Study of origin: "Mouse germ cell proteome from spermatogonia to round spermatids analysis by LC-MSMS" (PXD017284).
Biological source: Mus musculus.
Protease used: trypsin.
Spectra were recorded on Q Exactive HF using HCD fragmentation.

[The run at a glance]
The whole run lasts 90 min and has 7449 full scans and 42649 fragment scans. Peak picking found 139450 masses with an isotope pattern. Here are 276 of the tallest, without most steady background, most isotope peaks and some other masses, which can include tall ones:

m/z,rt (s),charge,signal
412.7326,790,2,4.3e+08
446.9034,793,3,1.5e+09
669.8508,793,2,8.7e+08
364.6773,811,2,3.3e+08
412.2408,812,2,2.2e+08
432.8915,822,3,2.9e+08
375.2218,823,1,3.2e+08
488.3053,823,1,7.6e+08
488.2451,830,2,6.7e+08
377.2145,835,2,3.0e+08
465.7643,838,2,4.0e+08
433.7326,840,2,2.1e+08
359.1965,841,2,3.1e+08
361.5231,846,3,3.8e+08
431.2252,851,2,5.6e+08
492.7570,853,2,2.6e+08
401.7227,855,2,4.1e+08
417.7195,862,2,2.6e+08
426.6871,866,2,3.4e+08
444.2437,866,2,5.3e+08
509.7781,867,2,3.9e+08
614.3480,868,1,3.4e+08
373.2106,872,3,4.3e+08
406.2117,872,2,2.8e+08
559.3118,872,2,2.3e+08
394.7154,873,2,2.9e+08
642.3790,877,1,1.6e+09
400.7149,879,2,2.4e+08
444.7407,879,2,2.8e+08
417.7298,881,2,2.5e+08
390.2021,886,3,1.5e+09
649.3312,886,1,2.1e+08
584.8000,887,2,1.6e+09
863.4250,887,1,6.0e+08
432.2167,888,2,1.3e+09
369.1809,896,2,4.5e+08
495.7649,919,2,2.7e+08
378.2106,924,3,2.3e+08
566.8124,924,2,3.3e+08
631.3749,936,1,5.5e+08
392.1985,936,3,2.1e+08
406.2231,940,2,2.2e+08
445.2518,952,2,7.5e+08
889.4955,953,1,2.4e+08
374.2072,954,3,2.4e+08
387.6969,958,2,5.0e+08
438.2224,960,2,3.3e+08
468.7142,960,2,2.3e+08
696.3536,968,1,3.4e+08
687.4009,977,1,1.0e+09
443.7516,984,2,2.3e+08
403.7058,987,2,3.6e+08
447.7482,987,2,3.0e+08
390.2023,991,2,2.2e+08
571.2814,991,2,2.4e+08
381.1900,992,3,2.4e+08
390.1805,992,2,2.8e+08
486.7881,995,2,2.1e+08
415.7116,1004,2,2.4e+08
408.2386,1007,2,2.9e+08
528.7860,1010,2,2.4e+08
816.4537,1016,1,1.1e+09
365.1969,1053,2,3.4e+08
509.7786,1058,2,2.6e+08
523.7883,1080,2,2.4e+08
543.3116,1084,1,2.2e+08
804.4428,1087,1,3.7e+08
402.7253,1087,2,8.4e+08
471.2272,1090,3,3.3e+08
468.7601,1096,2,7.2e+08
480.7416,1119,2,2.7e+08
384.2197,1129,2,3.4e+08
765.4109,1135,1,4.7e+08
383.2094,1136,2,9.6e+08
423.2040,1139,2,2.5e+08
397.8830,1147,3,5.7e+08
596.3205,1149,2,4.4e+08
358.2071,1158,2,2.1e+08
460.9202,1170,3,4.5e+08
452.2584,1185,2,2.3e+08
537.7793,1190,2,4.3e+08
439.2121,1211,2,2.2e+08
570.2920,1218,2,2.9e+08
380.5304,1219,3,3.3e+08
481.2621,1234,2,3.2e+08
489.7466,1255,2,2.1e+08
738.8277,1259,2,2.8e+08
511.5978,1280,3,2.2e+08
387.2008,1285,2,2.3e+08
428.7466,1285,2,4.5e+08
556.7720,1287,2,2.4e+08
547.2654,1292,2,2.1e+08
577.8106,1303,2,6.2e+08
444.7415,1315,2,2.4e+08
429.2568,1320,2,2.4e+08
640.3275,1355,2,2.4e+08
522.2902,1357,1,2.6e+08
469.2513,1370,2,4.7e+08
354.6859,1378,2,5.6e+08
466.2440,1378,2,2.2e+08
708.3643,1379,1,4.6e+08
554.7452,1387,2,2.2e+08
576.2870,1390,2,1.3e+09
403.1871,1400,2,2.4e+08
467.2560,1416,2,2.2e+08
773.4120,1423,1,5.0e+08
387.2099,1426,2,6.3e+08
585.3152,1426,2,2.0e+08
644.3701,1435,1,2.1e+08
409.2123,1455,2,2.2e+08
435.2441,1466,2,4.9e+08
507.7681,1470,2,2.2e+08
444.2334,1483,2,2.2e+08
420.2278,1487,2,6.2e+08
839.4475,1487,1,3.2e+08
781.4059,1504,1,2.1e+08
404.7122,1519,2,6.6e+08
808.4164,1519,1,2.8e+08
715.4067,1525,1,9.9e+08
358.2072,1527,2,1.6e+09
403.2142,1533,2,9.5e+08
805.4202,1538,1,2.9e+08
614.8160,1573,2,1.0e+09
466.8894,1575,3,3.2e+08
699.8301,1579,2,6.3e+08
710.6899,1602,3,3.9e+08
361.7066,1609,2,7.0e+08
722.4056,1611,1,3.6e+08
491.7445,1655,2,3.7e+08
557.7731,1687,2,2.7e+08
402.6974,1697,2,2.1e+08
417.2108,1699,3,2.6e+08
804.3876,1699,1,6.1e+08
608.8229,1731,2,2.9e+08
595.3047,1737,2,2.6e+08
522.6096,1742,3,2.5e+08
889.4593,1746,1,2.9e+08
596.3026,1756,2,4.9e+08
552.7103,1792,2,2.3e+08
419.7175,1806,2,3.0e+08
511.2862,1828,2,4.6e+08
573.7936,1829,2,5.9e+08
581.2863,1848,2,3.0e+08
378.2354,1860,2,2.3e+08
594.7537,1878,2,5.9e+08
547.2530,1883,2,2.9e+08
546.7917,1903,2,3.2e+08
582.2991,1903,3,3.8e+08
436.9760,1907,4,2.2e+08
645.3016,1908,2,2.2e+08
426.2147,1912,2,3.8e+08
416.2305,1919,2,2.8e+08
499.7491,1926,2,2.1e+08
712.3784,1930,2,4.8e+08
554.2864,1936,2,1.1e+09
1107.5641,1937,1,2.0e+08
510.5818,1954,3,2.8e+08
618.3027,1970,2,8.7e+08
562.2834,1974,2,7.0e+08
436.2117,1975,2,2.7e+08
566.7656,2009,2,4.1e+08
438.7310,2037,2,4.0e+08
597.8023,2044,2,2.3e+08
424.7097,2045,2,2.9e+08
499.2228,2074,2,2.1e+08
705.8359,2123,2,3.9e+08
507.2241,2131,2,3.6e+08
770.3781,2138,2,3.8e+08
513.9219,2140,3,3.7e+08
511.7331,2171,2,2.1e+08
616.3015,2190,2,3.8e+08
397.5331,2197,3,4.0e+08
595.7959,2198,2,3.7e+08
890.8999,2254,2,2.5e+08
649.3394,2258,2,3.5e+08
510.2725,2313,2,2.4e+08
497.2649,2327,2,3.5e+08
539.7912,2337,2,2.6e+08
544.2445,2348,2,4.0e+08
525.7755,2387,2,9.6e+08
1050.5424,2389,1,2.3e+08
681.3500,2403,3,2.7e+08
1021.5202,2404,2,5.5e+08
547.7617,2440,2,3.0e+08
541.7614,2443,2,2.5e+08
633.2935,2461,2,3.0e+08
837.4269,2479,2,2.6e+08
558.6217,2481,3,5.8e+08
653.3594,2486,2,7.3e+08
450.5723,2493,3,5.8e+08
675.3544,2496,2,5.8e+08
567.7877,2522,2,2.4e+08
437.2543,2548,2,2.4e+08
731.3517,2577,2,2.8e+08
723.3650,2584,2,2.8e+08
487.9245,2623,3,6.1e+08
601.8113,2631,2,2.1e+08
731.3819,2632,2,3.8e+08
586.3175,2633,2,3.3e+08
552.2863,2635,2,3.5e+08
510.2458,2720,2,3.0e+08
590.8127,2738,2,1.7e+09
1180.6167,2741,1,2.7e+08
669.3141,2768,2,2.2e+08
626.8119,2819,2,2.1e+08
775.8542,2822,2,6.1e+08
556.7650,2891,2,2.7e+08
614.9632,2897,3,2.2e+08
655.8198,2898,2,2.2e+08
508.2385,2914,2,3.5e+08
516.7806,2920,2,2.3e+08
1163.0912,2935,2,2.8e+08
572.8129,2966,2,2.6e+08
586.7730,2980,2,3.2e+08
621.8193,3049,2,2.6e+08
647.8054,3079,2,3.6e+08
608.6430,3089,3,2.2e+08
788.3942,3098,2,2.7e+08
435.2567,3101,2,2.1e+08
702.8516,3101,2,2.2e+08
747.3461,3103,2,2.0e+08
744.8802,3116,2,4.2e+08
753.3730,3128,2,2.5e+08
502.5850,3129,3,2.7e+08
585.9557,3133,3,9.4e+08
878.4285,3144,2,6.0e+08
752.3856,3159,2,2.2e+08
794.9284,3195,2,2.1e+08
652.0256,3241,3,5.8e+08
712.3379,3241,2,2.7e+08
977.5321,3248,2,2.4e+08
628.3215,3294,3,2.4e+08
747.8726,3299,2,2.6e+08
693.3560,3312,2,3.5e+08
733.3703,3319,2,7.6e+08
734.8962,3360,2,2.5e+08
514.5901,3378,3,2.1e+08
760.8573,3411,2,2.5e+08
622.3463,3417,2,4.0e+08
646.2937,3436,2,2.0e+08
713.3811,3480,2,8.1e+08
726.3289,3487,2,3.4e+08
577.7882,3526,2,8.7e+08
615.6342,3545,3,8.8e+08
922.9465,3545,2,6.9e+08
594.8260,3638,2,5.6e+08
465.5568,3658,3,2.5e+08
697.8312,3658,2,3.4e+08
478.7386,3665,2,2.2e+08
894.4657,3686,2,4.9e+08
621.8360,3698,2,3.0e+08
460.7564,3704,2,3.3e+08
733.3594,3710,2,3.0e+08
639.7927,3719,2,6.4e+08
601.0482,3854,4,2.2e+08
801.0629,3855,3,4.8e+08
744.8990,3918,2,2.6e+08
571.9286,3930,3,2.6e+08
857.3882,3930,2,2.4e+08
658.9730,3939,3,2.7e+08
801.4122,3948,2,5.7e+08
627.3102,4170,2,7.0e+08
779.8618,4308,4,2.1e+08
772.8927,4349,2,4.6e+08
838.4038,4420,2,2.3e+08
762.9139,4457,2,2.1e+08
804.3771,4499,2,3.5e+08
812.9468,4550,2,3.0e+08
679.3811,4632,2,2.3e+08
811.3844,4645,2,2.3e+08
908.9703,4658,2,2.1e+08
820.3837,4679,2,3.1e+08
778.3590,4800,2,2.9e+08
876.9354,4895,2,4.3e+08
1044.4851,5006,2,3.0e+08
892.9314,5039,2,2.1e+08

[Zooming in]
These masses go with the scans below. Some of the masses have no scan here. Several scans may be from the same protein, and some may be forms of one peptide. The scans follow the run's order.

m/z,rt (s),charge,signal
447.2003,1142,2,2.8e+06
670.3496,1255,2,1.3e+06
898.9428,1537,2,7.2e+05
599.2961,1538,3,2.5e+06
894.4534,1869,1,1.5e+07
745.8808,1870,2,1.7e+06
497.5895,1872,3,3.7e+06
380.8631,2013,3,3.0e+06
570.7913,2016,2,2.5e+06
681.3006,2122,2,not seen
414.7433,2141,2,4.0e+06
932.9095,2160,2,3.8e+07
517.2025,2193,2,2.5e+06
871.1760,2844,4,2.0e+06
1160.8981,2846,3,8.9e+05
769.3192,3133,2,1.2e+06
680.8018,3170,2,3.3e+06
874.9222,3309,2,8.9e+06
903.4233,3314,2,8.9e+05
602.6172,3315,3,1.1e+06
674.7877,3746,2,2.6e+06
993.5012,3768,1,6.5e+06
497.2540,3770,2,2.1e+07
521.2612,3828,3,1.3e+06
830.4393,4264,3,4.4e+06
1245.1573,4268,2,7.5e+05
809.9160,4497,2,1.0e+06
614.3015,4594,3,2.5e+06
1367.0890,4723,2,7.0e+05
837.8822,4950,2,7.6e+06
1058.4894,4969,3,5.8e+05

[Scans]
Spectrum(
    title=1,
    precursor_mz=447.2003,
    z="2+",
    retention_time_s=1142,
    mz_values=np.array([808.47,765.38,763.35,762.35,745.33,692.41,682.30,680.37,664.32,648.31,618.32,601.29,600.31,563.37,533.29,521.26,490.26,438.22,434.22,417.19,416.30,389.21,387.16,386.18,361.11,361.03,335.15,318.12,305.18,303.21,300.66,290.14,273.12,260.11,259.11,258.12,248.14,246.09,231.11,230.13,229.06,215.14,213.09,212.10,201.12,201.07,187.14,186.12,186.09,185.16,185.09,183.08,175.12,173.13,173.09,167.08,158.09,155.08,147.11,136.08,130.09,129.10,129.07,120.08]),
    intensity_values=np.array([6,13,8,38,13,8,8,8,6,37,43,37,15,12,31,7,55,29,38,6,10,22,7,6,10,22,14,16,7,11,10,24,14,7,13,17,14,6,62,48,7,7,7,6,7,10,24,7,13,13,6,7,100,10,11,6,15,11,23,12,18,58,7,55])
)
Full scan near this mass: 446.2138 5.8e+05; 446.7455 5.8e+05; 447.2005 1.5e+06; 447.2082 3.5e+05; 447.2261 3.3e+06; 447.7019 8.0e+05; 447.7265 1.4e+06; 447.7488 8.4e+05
Best hit: MNDVVC[Carbamidomethyl]R
Assignment confidence: very high
From: Disintegrin and metalloproteinase domain-containing protein 5 (Adam5, Q3TTE0)
Marked peaks:
175.12 → y1
762.35 → y6
434.22 → y3
648.31 → y5
533.29 → y4
318.12 → y2-NH3
158.09 → y1-NH3
335.15 → y2
745.33 → y6-NH3
361.11 → b3
229.06 → b2-NH3
417.19 → y3-NH3
246.09 → b2
Looks chimeric with: QFQTVDR/2 at m/z 447.23, with y2 290.14, y3 389.21, y4 490.26, y5 618.32, y6 765.38

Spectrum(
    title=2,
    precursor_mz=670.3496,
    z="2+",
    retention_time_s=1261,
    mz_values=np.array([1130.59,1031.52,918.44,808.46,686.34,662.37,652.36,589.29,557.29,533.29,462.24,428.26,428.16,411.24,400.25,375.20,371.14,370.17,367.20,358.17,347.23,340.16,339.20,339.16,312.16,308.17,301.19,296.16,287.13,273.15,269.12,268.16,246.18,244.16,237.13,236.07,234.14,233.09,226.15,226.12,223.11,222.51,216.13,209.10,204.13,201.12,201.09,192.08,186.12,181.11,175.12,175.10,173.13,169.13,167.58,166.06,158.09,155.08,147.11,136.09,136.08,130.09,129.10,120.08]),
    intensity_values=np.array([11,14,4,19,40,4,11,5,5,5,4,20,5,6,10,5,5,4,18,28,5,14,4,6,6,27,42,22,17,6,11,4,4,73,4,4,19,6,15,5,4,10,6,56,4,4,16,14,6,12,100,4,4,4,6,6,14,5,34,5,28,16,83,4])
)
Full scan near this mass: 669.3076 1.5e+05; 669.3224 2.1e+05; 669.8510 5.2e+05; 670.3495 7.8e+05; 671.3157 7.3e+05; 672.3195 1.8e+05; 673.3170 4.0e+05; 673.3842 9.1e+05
Best hit: AHVLEQQGELSK isolated at M+1
Assignment confidence: high
From: U3 small nucleolar RNA-associated protein 14 homolog B (Utp14b, Q6EJB6)
Marked peaks:
129.10 → y1-H2O
209.10 → b2
147.11 → y1
308.17 → b3
234.14 → y2
130.09 → y1-NH3
1031.52 → y9
181.11 → a2
1130.59 → y10
216.13 → y2-H2O
533.29 → y5
347.23 → y3
557.29 → y10-NH3++
918.44 → y8

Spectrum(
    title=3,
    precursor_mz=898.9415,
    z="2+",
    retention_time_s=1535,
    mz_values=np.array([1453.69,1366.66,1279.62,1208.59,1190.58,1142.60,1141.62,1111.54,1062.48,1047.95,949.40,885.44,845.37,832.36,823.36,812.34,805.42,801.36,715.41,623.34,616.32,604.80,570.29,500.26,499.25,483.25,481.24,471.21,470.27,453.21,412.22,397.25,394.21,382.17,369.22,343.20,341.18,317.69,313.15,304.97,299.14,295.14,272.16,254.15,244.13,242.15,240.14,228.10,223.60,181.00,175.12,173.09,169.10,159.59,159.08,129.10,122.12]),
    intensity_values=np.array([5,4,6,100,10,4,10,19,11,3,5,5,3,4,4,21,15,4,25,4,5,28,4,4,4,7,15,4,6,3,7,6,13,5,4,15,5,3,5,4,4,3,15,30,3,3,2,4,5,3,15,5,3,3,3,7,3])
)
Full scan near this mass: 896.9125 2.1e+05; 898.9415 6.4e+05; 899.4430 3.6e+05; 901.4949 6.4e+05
Best hit: ATVASSAPPESSGAADHLK isolated at M+1
Assignment confidence: very high
From: Protein Shroom3 (Shroom3, Q9QXN0)
Marked peaks:
1208.59 → y12
254.15 → b3-H2O
604.80 → y12++
1111.54 → y11
272.16 → b3
343.20 → b4
1190.58 → y12-H2O
129.10 → y1-H2O
412.22 → b5-H2O
1279.62 → y13
397.25 → y3
173.09 → b2
1453.69 → y15
885.44 → y9
570.29 → b7-H2O
1366.66 → y14
499.25 → b6-H2O
159.08 → int AS
169.10 → int AP

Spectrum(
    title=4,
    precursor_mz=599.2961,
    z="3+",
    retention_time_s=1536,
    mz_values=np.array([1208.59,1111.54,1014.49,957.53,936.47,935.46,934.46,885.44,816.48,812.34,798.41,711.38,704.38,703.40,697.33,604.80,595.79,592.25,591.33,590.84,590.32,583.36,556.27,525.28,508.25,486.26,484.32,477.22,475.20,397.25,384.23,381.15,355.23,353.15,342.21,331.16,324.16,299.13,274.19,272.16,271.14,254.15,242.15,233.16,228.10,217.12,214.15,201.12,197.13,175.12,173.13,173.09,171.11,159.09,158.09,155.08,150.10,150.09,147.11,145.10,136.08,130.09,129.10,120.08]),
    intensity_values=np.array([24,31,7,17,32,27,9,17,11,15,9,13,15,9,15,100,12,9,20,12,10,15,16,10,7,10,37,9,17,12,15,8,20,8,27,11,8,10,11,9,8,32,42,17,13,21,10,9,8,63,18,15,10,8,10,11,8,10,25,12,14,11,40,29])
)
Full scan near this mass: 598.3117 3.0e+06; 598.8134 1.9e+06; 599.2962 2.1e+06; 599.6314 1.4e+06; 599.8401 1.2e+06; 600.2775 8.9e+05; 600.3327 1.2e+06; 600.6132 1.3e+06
Best hit: ATVASSAPPESSGAADHLK
Assignment confidence: very high
From: Protein Shroom3 (Shroom3, Q9QXN0)
Marked peaks:
604.80 → y12++
129.10 → y1-H2O
254.15 → b3-H2O
1111.54 → y11
147.11 → y1
1208.59 → y12
885.44 → y9
556.27 → y11++
173.09 → b2
711.38 → y7
595.79 → y12-H2O++
397.25 → y3
145.10 → a2
130.09 → y1-NH3
155.08 → b2-H2O
272.16 → b3
798.41 → y8
1014.49 → y10

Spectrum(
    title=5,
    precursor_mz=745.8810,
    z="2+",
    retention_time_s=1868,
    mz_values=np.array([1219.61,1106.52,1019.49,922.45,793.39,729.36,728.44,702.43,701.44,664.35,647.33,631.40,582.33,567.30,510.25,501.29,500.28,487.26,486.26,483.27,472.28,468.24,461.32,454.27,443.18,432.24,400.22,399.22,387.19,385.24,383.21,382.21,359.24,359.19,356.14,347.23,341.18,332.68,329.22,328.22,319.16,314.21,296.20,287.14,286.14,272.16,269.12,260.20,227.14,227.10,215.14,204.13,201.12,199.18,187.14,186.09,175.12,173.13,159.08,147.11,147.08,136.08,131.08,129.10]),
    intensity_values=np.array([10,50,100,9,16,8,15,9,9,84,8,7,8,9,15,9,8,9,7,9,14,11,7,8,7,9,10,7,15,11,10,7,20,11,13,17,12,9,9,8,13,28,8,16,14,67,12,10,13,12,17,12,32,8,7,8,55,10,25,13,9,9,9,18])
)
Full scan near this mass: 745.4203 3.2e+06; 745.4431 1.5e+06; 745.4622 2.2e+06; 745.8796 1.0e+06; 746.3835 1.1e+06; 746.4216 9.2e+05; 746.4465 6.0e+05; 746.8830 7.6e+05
Best hit: SALLSPEEPPASHR
Assignment confidence: very high
From: Endoplasmic reticulum transmembrane helix translocase (Atp13a1, Q9EPE9)
Marked peaks:
1019.49 → y9
664.35 → y6
272.16 → b3
175.12 → y1
1106.52 → y10
201.12 → int LS
314.21 → int LLS
159.08 → b2
793.39 → y7
510.25 → y9++
356.14 → int PEE
227.10 → int PE
385.24 → b4
1219.61 → y11
173.13 → int LS-CO
131.08 → a2
567.30 → y5
454.27 → b5-H2O
296.20 → int LLS-H2O
647.33 → y6-NH3
443.18 → int SPEE

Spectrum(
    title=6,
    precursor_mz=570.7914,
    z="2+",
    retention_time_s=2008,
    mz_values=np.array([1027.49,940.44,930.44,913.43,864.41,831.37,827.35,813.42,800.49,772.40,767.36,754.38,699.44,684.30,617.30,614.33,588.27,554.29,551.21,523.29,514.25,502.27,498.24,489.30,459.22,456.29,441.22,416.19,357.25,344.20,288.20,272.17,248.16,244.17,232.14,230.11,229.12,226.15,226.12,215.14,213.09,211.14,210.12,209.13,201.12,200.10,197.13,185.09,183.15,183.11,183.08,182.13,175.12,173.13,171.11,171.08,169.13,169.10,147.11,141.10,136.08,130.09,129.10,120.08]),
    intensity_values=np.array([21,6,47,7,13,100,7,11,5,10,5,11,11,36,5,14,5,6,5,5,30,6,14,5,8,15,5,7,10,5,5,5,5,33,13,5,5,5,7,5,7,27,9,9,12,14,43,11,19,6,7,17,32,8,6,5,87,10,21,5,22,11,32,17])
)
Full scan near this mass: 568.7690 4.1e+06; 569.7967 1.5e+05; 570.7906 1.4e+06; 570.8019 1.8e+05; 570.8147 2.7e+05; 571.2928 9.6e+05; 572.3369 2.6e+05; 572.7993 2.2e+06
Best hit: IPVFDAGHER
Assignment confidence: very high
From: DNA methyltransferase 1-associated protein 1 (Dmap1, Q9JI44)
Marked peaks:
831.37 → y7
930.44 → y8
684.30 → y6
175.12 → y1
514.25 → y9++
211.14 → b2
1027.49 → y9
183.15 → a2
120.08 → immonium F
498.24 → y4
459.22 → int PVFD
416.19 → y7++
554.29 → b5-H2O
344.20 → int PVF
441.22 → y3

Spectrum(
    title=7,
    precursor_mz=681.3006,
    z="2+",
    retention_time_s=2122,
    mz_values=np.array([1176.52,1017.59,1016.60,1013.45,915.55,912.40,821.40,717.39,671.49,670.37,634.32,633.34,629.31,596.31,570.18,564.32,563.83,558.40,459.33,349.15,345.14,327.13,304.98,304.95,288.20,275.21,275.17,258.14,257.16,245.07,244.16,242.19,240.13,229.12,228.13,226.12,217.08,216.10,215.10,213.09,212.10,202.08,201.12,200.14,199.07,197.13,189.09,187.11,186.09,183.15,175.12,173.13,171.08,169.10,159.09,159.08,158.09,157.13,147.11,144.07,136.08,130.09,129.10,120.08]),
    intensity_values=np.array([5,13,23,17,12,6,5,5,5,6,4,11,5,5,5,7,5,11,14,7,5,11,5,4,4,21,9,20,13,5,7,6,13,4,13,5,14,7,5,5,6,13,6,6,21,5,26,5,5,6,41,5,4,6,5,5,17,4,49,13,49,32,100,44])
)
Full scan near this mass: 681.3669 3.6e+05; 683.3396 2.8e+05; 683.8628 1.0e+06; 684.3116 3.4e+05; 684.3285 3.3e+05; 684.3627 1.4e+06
Best hit: NAYTDYSDSVAR
Assignment confidence: high
From: Transmembrane anterior posterior transformation protein 1 (Tapt1, Q4VBD2)
Marked peaks:
136.08 → immonium Y
175.12 → y1
1013.45 → y9
158.09 → a2
349.15 → b3
912.40 → y8
1176.52 → y10
186.09 → b2
634.32 → y6

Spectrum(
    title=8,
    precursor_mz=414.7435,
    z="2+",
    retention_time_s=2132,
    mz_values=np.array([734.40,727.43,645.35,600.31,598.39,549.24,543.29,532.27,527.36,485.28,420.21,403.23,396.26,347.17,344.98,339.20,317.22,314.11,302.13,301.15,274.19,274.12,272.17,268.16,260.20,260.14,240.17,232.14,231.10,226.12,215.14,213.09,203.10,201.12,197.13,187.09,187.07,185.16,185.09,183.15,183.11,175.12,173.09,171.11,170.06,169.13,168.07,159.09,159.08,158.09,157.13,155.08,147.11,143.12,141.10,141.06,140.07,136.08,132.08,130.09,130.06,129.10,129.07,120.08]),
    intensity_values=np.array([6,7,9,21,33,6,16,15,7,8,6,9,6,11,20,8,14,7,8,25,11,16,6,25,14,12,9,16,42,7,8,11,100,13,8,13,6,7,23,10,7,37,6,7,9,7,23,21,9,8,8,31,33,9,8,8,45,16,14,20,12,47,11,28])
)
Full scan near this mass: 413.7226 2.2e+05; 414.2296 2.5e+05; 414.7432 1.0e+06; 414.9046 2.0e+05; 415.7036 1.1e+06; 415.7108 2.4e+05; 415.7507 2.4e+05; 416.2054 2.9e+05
Best hit: TEALPGLK
Assignment confidence: very high
From: Meiosis-specific kinetochore protein (Meikin, Q5F2C3)
Marked peaks:
203.10 → a2
129.10 → y1-H2O
231.10 → b2
598.39 → y6
147.11 → y1
268.16 → int LPG
130.09 → y1-NH3
317.22 → y3
260.20 → y2
213.09 → b2-H2O
339.20 → int ALPG
302.13 → b3
727.43 → y7
527.36 → y5
396.26 → y4-H2O

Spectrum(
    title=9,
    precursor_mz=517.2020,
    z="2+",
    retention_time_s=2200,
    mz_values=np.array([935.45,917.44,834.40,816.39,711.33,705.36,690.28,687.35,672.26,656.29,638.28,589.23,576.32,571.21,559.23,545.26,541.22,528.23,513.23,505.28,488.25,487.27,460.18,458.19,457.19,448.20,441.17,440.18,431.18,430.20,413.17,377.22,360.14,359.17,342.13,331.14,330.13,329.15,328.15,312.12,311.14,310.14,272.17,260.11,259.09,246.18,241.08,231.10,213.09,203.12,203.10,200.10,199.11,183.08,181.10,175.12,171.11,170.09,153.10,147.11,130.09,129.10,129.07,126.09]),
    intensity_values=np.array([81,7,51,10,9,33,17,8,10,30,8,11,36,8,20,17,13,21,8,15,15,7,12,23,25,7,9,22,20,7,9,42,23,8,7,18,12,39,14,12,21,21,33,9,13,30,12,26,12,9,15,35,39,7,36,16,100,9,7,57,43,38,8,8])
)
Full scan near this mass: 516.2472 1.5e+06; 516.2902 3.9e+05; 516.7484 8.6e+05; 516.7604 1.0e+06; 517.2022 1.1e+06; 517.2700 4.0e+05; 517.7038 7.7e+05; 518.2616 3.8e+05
Best hit: no reliable match

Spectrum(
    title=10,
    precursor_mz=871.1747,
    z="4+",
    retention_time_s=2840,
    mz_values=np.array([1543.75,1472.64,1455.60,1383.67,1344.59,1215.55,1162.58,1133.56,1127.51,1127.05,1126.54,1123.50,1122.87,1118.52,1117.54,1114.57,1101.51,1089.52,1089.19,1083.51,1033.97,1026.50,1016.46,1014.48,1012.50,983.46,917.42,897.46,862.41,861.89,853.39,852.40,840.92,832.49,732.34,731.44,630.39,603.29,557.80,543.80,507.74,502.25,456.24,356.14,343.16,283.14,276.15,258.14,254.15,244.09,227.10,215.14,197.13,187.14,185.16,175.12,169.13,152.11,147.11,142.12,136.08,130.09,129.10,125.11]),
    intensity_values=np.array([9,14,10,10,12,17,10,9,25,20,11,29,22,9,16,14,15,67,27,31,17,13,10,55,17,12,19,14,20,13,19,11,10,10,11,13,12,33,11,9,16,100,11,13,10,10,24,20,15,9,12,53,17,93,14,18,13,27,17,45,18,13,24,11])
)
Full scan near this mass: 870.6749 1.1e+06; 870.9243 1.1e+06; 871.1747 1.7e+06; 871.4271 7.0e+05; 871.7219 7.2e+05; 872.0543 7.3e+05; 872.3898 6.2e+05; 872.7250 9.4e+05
Best hit: LTGSSSQRPSLLSVTGGEHLQENSPGQETPEEK isolated at M+2
Assignment confidence: very high
From: Meiosis-specific kinetochore protein (Meikin, Q5F2C3)
Marked peaks:
502.25 → y4
187.14 → a2
1089.52 → y31+++ M+1
1014.48 → y9
215.14 → b2
603.29 → y5
1083.51 → y20++
1089.19 → y31+++
276.15 → y2
129.10 → y1-H2O
1122.87 → y32+++
258.14 → y2-H2O
853.39 → y15-NH3++
917.42 → y8
1215.55 → y11
147.11 → y1
1033.97 → y19++
197.13 → b2-H2O
507.74 → y9++
1101.51 → y10
254.15 → b3-H2O
1114.57 → b11
1472.64 → y13
130.09 → y1-NH3
861.89 → y15++
356.14 → int PEE
1344.59 → y12
983.46 → y18++
227.10 → int PE
557.80 → b11++
732.34 → y6
1455.60 → y13-NH3
283.14 → int PGQ
1118.52 → y21-NH3++
244.09 → int EN

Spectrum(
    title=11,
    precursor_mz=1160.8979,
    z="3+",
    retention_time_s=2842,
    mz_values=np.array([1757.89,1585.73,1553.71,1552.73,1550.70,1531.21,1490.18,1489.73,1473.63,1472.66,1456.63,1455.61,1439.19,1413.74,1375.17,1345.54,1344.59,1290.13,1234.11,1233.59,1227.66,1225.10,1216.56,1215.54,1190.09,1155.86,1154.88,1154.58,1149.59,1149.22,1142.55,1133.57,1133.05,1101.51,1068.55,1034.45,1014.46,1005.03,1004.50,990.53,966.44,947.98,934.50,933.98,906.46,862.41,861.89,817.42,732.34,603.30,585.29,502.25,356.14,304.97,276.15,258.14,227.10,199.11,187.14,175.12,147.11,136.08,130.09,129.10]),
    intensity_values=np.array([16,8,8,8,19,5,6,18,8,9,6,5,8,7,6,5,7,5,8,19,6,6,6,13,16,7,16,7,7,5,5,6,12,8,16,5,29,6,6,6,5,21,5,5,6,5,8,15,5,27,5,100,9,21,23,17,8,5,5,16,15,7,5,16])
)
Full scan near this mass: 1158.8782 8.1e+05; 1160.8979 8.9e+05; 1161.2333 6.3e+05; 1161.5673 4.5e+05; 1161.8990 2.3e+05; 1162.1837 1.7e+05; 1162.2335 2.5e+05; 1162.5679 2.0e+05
Best hit: LTGSSSQRPSLLSVTGGEHLQENSPGQETPEEK isolated at M+1
Assignment confidence: high
From: Meiosis-specific kinetochore protein (Meikin, Q5F2C3)
Marked peaks:
502.25 → y4
1014.46 → y9
603.30 → y5
276.15 → y2
947.98 → b19++
1489.73 → b29++
258.14 → y2-H2O
1190.09 → b23++
1154.88 → prec-NH3+++
129.10 → y1-H2O
1068.55 → b21++
1757.89 → b18
147.11 → y1
817.42 → b8
1215.54 → y11
1472.66 → y13
356.14 → int PEE
1552.73 → y29-NH3++
1439.19 → b28++
1101.51 → y10
227.10 → int PE
861.89 → y15++
1585.73 → y14
1154.58 → prec-H2O+++
1344.59 → y12
1225.10 → b24-NH3++
1227.66 → b12
199.11 → int TP
732.34 → y6
1455.61 → y13-NH3
187.14 → a2
130.09 → y1-NH3
585.29 → y5-H2O

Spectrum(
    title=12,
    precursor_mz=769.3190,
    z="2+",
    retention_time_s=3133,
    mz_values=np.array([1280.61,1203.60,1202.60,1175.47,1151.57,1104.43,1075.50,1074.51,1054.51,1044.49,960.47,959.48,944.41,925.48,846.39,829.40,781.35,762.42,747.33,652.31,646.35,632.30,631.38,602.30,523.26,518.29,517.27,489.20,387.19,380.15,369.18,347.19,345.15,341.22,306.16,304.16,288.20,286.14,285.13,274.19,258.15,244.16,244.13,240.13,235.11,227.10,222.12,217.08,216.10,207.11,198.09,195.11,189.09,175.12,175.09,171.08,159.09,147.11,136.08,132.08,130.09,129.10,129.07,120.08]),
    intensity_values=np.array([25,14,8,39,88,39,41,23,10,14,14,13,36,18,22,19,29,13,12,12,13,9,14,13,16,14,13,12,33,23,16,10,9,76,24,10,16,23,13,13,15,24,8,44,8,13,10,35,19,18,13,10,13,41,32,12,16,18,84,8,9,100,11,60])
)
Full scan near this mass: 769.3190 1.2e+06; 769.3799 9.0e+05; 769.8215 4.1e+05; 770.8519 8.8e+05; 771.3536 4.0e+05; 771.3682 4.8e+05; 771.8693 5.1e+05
Best hit: GASFAC[Carbamidomethyl]YEEFNSR
Assignment confidence: very high
From: Disintegrin and metalloproteinase domain-containing protein 5 (Adam5, Q3TTE0)
Marked peaks:
136.08 → immonium Y
120.08 → immonium F
175.12 → y1
1175.47 → y9
1104.43 → y8
944.41 → y7
781.35 → y6
216.10 → b3
523.26 → y4
198.09 → b3-H2O
652.31 → y5
129.07 → b2
345.15 → b4-H2O

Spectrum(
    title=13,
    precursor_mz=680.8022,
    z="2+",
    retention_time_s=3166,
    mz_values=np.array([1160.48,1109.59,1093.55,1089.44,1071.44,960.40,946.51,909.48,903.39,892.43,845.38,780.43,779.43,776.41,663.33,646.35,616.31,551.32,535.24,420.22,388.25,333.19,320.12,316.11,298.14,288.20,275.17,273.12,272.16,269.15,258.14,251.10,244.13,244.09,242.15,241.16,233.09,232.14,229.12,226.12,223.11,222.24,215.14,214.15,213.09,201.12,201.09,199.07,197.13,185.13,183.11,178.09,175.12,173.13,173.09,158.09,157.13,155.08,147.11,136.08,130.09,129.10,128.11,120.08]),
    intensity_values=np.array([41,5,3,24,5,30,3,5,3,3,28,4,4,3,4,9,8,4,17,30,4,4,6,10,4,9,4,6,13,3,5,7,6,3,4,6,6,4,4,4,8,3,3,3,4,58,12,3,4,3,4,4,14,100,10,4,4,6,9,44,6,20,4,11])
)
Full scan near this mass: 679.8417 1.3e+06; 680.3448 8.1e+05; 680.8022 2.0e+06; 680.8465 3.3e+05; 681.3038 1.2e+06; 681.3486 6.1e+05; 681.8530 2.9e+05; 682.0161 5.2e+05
Best hit: SLAEN[Deamidated]YFDSTGR
Assignment confidence: very high
From: Glutathione S-transferase LANCL1 (Lancl1, O89112)
Marked peaks:
173.13 → a2
201.12 → b2
136.08 → immonium Y
1160.48 → y10
960.40 → y8
420.22 → y4
845.38 → y7
1089.44 → y9
535.24 → y5
175.12 → y1
272.16 → b3
120.08 → immonium F
316.11 → int AEN[Deamidated]
1071.44 → y9-H2O
333.19 → y3
232.14 → y2
158.09 → y1-NH3
183.11 → b2-H2O
157.13 → int LA-CO
185.13 → int LA

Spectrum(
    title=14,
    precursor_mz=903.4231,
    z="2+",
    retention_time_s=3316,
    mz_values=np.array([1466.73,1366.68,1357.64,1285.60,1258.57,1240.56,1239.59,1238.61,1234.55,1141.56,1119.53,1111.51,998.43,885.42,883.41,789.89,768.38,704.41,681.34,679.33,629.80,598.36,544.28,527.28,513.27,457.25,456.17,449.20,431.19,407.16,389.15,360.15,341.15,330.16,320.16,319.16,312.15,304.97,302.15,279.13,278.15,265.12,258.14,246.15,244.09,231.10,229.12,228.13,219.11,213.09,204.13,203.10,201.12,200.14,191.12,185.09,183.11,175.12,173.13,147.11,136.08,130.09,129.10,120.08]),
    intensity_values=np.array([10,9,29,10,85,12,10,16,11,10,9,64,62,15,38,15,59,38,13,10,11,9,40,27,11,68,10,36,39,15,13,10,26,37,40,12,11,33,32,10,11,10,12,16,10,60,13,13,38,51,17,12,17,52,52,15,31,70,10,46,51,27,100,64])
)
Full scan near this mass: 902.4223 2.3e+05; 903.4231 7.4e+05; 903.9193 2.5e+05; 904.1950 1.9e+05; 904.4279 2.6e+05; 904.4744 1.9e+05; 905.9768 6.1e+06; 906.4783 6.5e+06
Best hit: AFTEVFLDDSHSPANR
Assignment confidence: very high
From: Autophagy-related protein 2 homolog B (Atg2b, Q80XK6)
Marked peaks:
1258.57 → y11
175.12 → y1
457.25 → y4
1111.51 → y10
120.08 → immonium F
998.43 → y9
231.10 → int TE
768.38 → y7
191.12 → a2
213.09 → int TE-H2O
320.16 → b3
544.28 → y5
431.19 → b4-H2O
883.41 → y8
219.11 → b2
330.16 → int TEV
449.20 → b4
302.15 → b3-H2O
1357.64 → y12
201.12 → int EV-CO
185.09 → int SP
229.12 → int EV
681.34 → y6
1240.56 → y11-H2O
203.10 → int TE-CO
629.80 → y11++
312.15 → int TEV-H2O
679.33 → y12++

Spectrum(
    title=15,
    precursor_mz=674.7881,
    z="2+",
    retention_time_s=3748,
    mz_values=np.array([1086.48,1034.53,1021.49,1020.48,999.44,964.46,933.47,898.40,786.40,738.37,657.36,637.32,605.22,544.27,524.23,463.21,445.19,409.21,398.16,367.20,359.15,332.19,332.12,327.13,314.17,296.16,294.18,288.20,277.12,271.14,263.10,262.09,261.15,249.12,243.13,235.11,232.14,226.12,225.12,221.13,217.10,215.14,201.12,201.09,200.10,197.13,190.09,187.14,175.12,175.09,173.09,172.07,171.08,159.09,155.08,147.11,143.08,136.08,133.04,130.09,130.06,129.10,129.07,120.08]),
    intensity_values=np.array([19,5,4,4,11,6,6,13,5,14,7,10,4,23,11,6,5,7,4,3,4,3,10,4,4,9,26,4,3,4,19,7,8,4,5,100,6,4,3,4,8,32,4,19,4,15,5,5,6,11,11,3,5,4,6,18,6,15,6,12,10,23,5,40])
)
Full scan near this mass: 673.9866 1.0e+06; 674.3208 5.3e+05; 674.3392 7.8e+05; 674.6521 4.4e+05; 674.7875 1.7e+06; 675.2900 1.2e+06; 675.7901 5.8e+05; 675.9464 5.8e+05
Best hit: DFSTC[Carbamidomethyl]TLDDFK
Assignment confidence: very high
From: Disintegrin and metalloproteinase domain-containing protein 5 (Adam5, Q3TTE0)
Marked peaks:
235.11 → a2
120.08 → immonium F
215.14 → int TL
294.18 → y2
129.10 → y1-H2O
1086.48 → y9
263.10 → b2
147.11 → y1
197.13 → int TL-H2O
738.37 → y6
898.40 → y7
130.09 → y1-NH3
524.23 → y4
999.44 → y8
637.32 → y5
332.12 → b3-H2O
409.21 → y3
262.09 → int TC[Carbamidomethyl]
133.04 → immonium C(cam)
187.14 → int TL-CO
445.19 → int TLDD

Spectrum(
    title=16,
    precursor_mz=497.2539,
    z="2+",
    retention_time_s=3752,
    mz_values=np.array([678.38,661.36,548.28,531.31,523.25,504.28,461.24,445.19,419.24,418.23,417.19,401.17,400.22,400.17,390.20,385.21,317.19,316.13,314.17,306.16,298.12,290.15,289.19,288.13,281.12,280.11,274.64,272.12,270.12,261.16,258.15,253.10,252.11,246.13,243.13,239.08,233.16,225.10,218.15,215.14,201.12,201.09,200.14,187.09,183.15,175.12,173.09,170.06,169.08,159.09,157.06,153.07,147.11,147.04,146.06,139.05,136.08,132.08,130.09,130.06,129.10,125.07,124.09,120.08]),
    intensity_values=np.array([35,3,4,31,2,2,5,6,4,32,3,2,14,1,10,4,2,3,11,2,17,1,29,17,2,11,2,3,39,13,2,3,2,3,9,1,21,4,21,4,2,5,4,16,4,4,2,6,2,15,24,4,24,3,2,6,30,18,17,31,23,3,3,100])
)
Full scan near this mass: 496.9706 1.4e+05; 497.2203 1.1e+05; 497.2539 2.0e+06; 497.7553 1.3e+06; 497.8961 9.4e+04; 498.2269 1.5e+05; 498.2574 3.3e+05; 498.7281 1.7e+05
Best hit: EWFLEAAK
Assignment confidence: very high
From: Glucose-6-phosphate isomerase (Gpi, P06745)
Marked peaks:
120.08 → immonium F
678.38 → y6
418.23 → y4
531.31 → y5
289.19 → y3
147.11 → y1
129.10 → y1-H2O
233.16 → int FL-CO
218.15 → y2
130.09 → y1-NH3
288.13 → a2
298.12 → b2-H2O
159.09 → immonium W
400.22 → y4-H2O
261.16 → int FL
314.17 → int LEA
390.20 → int FLE
243.13 → int LE
445.19 → b3-H2O
461.24 → int FLEA
201.09 → int EA
200.14 → y2-H2O
215.14 → int LE-CO
385.21 → int LEAA
272.12 → int EAA
316.13 → b2
201.12 → y2-NH3
173.09 → int EA-CO

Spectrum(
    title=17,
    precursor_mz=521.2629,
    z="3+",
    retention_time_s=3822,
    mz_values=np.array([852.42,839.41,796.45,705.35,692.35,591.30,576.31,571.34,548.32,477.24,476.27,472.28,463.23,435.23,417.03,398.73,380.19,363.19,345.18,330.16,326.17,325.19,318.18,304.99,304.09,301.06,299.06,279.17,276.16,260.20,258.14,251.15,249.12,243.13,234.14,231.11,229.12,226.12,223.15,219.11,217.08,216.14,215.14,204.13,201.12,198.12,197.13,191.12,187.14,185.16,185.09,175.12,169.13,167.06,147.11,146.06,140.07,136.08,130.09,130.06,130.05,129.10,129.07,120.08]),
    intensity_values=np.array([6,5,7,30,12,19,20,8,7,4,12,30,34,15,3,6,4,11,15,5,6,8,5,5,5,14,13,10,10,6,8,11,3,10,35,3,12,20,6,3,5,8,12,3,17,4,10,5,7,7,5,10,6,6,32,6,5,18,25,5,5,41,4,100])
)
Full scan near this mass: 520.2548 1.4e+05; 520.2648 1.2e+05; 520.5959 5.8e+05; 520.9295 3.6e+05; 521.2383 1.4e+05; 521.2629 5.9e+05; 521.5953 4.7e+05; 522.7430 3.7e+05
Best hit: ETLHLEFTDLESK
Assignment confidence: very high
From: Autophagy-related protein 2 homolog B (Atg2b, Q80XK6)
Marked peaks:
120.08 → immonium F
129.10 → y1-H2O
234.14 → y2
463.23 → b4-H2O
147.11 → y1
705.35 → b6-H2O
130.09 → y1-NH3
576.31 → b5-H2O
591.30 → y5
201.12 → int DL-CO
345.18 → y3-H2O
692.35 → y6
215.14 → int TL
476.27 → y4
229.12 → int DL
251.15 → int LH
363.19 → y3
243.13 → int LE
197.13 → int TL-H2O
216.14 → y2-H2O
187.14 → int TL-CO
223.15 → int LH-CO
852.42 → b7-H2O
326.17 → b3-H2O
217.08 → int TD
330.16 → int TDL
839.41 → y7
380.19 → int HLE
477.24 → b8-H2O++
231.11 → int FT-H2O
249.12 → int FT

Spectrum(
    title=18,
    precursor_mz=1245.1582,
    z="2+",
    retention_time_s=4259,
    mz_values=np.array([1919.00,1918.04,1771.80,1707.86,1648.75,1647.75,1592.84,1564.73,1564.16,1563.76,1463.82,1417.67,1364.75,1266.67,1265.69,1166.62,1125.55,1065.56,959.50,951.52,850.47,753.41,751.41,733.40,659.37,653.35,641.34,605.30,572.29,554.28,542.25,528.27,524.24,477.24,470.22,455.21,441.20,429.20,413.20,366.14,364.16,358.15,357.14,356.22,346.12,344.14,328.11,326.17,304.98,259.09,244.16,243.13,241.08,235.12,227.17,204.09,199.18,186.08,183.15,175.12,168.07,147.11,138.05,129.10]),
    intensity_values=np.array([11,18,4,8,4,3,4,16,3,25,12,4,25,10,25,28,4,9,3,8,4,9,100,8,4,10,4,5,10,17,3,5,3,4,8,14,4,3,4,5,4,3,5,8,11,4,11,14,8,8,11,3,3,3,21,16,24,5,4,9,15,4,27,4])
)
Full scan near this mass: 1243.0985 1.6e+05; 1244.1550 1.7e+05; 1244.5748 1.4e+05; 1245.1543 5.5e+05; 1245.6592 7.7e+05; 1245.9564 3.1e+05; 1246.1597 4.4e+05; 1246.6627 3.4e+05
Best hit: LIEESPIDEVVVTNTVPHELQK
Assignment confidence: very high
From: Phosphoribosyl pyrophosphate synthase-associated protein 1 (Prpsap1, Q9D0M1)
Marked peaks:
751.41 → y6
1166.62 → y10
1364.75 → y12
1265.69 → y11
199.18 → a2
227.17 → b2
1918.04 → y17
554.28 → b5-H2O
326.17 → int PID
455.21 → int PIDE
1463.82 → y13
328.11 → int EES-H2O
346.12 → int EES
572.29 → b5
653.35 → int PIDEVV
1065.56 → y9
1707.86 → y15
259.09 → int EE
356.22 → b3
951.52 → y8
733.40 → y6-H2O
605.30 → int PHELQ
1592.84 → y14
344.14 → int DEV
147.11 → y1
850.47 → y7
1125.55 → b10
413.20 → int SPID
364.16 → int PHE
129.10 → y1-H2O
477.24 → int PHEL
241.08 → int EE-H2O
235.12 → int PH
243.13 → int IE
959.50 → y17++

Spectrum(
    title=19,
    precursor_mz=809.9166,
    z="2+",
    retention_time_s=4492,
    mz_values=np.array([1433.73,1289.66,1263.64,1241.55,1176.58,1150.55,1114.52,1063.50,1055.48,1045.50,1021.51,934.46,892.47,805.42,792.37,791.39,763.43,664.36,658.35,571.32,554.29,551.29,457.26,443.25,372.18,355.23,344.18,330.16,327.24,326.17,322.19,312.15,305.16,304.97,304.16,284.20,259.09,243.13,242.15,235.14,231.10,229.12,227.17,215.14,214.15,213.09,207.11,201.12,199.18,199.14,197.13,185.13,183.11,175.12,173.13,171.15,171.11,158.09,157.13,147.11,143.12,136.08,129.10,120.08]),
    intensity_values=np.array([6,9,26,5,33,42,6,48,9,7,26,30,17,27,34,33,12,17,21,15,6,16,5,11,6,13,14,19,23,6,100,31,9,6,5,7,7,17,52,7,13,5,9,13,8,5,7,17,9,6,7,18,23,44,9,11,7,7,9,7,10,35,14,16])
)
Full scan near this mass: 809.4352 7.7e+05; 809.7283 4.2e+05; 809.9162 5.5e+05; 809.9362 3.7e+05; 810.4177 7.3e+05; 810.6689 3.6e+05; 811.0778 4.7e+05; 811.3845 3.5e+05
Best hit: VTELLEEFSPAVER
Assignment confidence: very high
From: DNA polymerase iota (Poli, Q6R3M4)
Marked peaks:
1063.50 → y9
175.12 → y1
1176.58 → y10
312.15 → b3-H2O
934.46 → y8
805.42 → y7
183.11 → b2-H2O
658.35 → y6
330.16 → b3
201.12 → b2
120.08 → immonium F
571.32 → y5
344.18 → int TEL
443.25 → b4
1289.66 → y11
173.13 → a2
1045.50 → y9-H2O
158.09 → y1-NH3
372.18 → int LEE
554.29 → y5-NH3
326.17 → int TEL-H2O
304.16 → y2

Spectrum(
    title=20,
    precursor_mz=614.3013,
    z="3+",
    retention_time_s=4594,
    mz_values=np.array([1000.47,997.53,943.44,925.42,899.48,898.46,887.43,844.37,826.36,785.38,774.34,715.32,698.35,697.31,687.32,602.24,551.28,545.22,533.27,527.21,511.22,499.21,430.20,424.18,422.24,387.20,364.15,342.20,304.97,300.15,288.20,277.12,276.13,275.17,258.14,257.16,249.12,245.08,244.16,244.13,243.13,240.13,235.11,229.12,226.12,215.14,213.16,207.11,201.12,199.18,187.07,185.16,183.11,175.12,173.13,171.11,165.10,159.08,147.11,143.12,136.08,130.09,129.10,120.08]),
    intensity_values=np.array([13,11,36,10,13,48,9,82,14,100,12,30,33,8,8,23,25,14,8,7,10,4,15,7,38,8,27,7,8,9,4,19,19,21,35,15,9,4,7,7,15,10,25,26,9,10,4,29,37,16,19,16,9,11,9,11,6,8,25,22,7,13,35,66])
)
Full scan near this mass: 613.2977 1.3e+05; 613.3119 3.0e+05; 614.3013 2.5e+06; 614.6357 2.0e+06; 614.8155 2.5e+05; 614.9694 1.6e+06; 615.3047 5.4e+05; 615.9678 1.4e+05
Best hit: DKGEDGLEVLSFEFQK
Assignment confidence: very high
From: Endoplasmic reticulum transmembrane helix translocase (Atp13a1, Q9EPE9)
Marked peaks:
785.38 → y6
844.37 → b8
120.08 → immonium F
898.46 → y7
422.24 → y3
201.12 → int LS
943.44 → b9
129.10 → y1-H2O
258.14 → y2-NH3
698.35 → y5
715.32 → b7
207.11 → int SF-CO
364.15 → int SFE
229.12 → int EV
147.11 → y1
235.11 → int SF
551.28 → y4
602.24 → b6
143.12 → int GL-CO
275.17 → y2
276.13 → int FQ
187.07 → int GE
277.12 → int FE
185.16 → int VL-CO
257.16 → y2-H2O
243.13 → int LE
826.36 → b8-H2O
545.22 → b5
130.09 → y1-NH3
997.53 → y8
171.11 → int GL
215.14 → int LE-CO
925.42 → b9-H2O
511.22 → int SFEF
249.12 → int FE-CO
226.12 → b2-H2O
183.11 → int LS-H2O
173.13 → int LS-CO
300.15 → int GLE
697.31 → b7-H2O
687.32 → a7
159.08 → int GE-CO
533.27 → y4-H2O
527.21 → b5-H2O
244.13 → b2
342.20 → int LEV
424.18 → int FEF
213.16 → int VL
245.08 → int ED

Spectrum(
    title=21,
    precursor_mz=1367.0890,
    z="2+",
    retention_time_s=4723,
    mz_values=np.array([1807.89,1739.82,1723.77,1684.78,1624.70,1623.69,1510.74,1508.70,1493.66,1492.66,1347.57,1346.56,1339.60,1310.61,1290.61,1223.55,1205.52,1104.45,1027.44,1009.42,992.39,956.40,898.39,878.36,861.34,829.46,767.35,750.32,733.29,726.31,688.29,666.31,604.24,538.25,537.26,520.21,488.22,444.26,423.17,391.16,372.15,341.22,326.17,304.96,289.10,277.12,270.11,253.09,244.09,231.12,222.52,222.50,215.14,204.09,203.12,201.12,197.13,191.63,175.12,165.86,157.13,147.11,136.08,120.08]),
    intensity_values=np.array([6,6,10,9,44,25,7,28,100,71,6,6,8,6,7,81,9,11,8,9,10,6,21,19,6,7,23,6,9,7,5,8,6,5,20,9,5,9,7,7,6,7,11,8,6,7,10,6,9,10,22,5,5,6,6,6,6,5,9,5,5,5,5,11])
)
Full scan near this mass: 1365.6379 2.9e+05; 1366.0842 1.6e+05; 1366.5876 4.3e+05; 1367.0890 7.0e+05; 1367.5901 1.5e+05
Best hit: VMFENEQMVMPGDPVEMTEFQDK isolated at M+2
Assignment confidence: very high
From: Autophagy-related protein 2 homolog B (Atg2b, Q80XK6)
Marked peaks:
1493.66 → y13 M+1
1223.55 → y10
1492.66 → y13
1624.70 → y14 M+1
1623.69 → y14
767.35 → y6
898.39 → y7
537.26 → y4
878.36 → b7
120.08 → immonium F
1104.45 → y19-NH3++
326.17 → int PVE
270.11 → int PGD
231.12 → b2
992.39 → b8-NH3
244.09 → int EN
733.29 → b6-NH3
1009.42 → b8
666.31 → y5
1027.44 → y8
277.12 → int FE
391.16 → int FEN
750.32 → b6
861.34 → b7-NH3
203.12 → a2
372.15 → int NEQ
197.13 → int PV
604.24 → b5-NH3
147.11 → y1

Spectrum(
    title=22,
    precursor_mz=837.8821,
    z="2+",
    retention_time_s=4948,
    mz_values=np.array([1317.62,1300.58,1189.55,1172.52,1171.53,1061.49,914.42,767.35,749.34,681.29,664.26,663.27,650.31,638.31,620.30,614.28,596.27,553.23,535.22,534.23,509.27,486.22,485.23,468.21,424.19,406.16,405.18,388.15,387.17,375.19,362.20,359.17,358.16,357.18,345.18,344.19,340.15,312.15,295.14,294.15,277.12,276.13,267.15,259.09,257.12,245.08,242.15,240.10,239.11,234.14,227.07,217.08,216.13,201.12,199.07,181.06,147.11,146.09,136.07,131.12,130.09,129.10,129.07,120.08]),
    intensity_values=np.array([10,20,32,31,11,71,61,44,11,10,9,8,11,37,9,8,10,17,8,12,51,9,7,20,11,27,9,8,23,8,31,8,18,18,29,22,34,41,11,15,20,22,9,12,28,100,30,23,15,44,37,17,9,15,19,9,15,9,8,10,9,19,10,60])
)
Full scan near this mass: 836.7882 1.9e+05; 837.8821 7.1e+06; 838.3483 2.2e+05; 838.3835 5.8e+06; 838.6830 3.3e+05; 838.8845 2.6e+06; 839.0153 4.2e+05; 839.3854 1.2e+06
Best hit: EDIQQFFEEFQSK
Assignment confidence: very high
From: Putative E3 ubiquitin-protein ligase UBR7 (Ubr7, Q8BU04)
Marked peaks:
245.08 → b2
1061.49 → y8
914.42 → y7
120.08 → immonium F
509.27 → y4
234.14 → y2
767.35 → y6
227.07 → b2-H2O
638.31 → y5
340.15 → b3-H2O
1189.55 → y9
362.20 → y3
1172.52 → y9-NH3
242.15 → int IQ
345.18 → y3-NH3
257.12 → int QQ
406.16 → int FEE
387.17 → int EFQ-H2O
344.19 → y3-H2O
276.13 → int QF
1300.58 → y10-NH3
277.12 → int FE
468.21 → b4-H2O
129.10 → y1-H2O
357.18 → int DIQ
358.16 → b3
553.23 → int FFEE
217.08 → a2
147.11 → y1
749.34 → y6-H2O
1171.53 → y9-H2O
295.14 → int FF
424.19 → int FFE
596.27 → b5-H2O
1317.62 → y10
267.15 → int FF-CO
405.18 → int EFQ
216.13 → y2-H2O
486.22 → b4
130.09 → y1-NH3
620.30 → y5-H2O
614.28 → b5
388.15 → int FEE-H2O
485.23 → int DIQQ

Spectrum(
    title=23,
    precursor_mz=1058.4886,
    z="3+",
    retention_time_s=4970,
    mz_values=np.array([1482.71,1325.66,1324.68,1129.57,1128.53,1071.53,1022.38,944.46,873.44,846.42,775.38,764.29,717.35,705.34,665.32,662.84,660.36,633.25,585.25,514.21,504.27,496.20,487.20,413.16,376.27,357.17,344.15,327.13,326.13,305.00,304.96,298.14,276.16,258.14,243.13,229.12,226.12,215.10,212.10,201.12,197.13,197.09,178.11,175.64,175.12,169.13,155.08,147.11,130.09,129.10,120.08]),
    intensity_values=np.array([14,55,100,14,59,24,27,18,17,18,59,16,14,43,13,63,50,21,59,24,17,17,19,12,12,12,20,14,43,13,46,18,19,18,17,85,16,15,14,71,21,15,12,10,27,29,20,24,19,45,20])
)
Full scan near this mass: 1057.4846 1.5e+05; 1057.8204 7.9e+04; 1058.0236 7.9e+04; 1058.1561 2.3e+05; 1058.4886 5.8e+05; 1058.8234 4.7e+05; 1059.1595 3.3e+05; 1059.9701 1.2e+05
Best hit: DLMSDAMEEIDLQQASAPVGPQAN[Deamidated]GVLDEK isolated at M+1
Assignment confidence: high
From: Autophagy-related protein 2 homolog B (Atg2b, Q80XK6)
Marked peaks:
1324.68 → y13
229.12 → b2
201.12 → a2
662.84 → y13++
775.38 → y7
1128.53 → y11
660.36 → y6
129.10 → y1-H2O
169.13 → int PV-CO
1022.38 → b9
147.11 → y1
1071.53 → y10
633.25 → b6
197.13 → int PV
155.08 → int GP
130.09 → y1-NH3
276.16 → y2
487.20 → int EEID
258.14 → y2-H2O
846.42 → y8
243.13 → int EI
504.27 → y4
226.12 → int PQ
764.29 → b7

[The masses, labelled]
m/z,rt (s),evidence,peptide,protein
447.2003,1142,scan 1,MNDVVC[Carbamidomethyl]R,Adam5
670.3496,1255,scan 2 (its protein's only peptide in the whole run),AHVLEQQGELSK isolated at M+1,Utp14b (rests on one peptide)
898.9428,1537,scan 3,ATVASSAPPESSGAADHLK isolated at M+1,Shroom3
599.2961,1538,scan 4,ATVASSAPPESSGAADHLK,Shroom3
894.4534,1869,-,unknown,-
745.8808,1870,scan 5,SALLSPEEPPASHR,Atp13a1
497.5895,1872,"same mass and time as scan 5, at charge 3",SALLSPEEPPASHR,Atp13a1
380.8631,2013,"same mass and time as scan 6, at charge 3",IPVFDAGHER,Dmap1
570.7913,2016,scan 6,IPVFDAGHER,Dmap1
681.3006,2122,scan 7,NAYTDYSDSVAR,Tapt1
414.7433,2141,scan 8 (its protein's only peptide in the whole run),TEALPGLK,Meikin (rests on one peptide)
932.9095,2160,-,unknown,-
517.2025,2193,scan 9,unknown,-
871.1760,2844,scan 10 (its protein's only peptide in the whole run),LTGSSSQRPSLLSVTGGEHLQENSPGQETPEEK isolated at M+2,Meikin (rests on one peptide)
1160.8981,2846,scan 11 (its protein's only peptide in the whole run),LTGSSSQRPSLLSVTGGEHLQENSPGQETPEEK isolated at M+1,Meikin (rests on one peptide)
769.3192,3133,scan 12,GASFAC[Carbamidomethyl]YEEFNSR,Adam5
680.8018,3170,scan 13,SLAEN[Deamidated]YFDSTGR,Lancl1
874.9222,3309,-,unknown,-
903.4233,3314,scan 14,AFTEVFLDDSHSPANR,Atg2b
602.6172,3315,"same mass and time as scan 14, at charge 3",AFTEVFLDDSHSPANR,Atg2b
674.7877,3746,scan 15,DFSTC[Carbamidomethyl]TLDDFK,Adam5
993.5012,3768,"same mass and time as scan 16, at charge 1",EWFLEAAK,Gpi
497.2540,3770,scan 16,EWFLEAAK,Gpi
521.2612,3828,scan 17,ETLHLEFTDLESK,Atg2b
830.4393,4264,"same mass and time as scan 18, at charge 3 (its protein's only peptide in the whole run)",LIEESPIDEVVVTNTVPHELQK,Prpsap1 (rests on one peptide)
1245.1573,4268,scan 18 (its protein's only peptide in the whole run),LIEESPIDEVVVTNTVPHELQK,Prpsap1 (rests on one peptide)
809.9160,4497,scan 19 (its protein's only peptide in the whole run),VTELLEEFSPAVER,Poli (rests on one peptide)
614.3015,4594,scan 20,DKGEDGLEVLSFEFQK,Atp13a1
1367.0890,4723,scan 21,VMFENEQMVMPGDPVEMTEFQDK isolated at M+2,Atg2b
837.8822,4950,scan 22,EDIQQFFEEFQSK,Ubr7
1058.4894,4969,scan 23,DLMSDAMEEIDLQQASAPVGPQAN[Deamidated]GVLDEK isolated at M+1,Atg2b

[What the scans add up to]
- Scans 1, 12 and 15: 3 peptides of Disintegrin and metalloproteinase domain-containing protein 5 (Adam5, Q3TTE0). These scans cover residues 353-363, 443-449 and 509-521 of its 751 residues.
- Scans 5 and 20: 2 peptides of Endoplasmic reticulum transmembrane helix translocase (Atp13a1, Q9EPE9). These scans cover residues 158-173 and 914-927 of its 1200 residues.
- Scans 8, 10 and 11: 2 peptides of Meiosis-specific kinetochore protein (Meikin, Q5F2C3). These scans cover residues 37-44 and 64-96 of its 434 residues.
- Scans 14, 17, 21 and 23: 4 peptides of Autophagy-related protein 2 homolog B (Atg2b, Q80XK6). These scans cover residues 723-738, 777-789, 905-927 and 1410-1439 of its 2075 residues.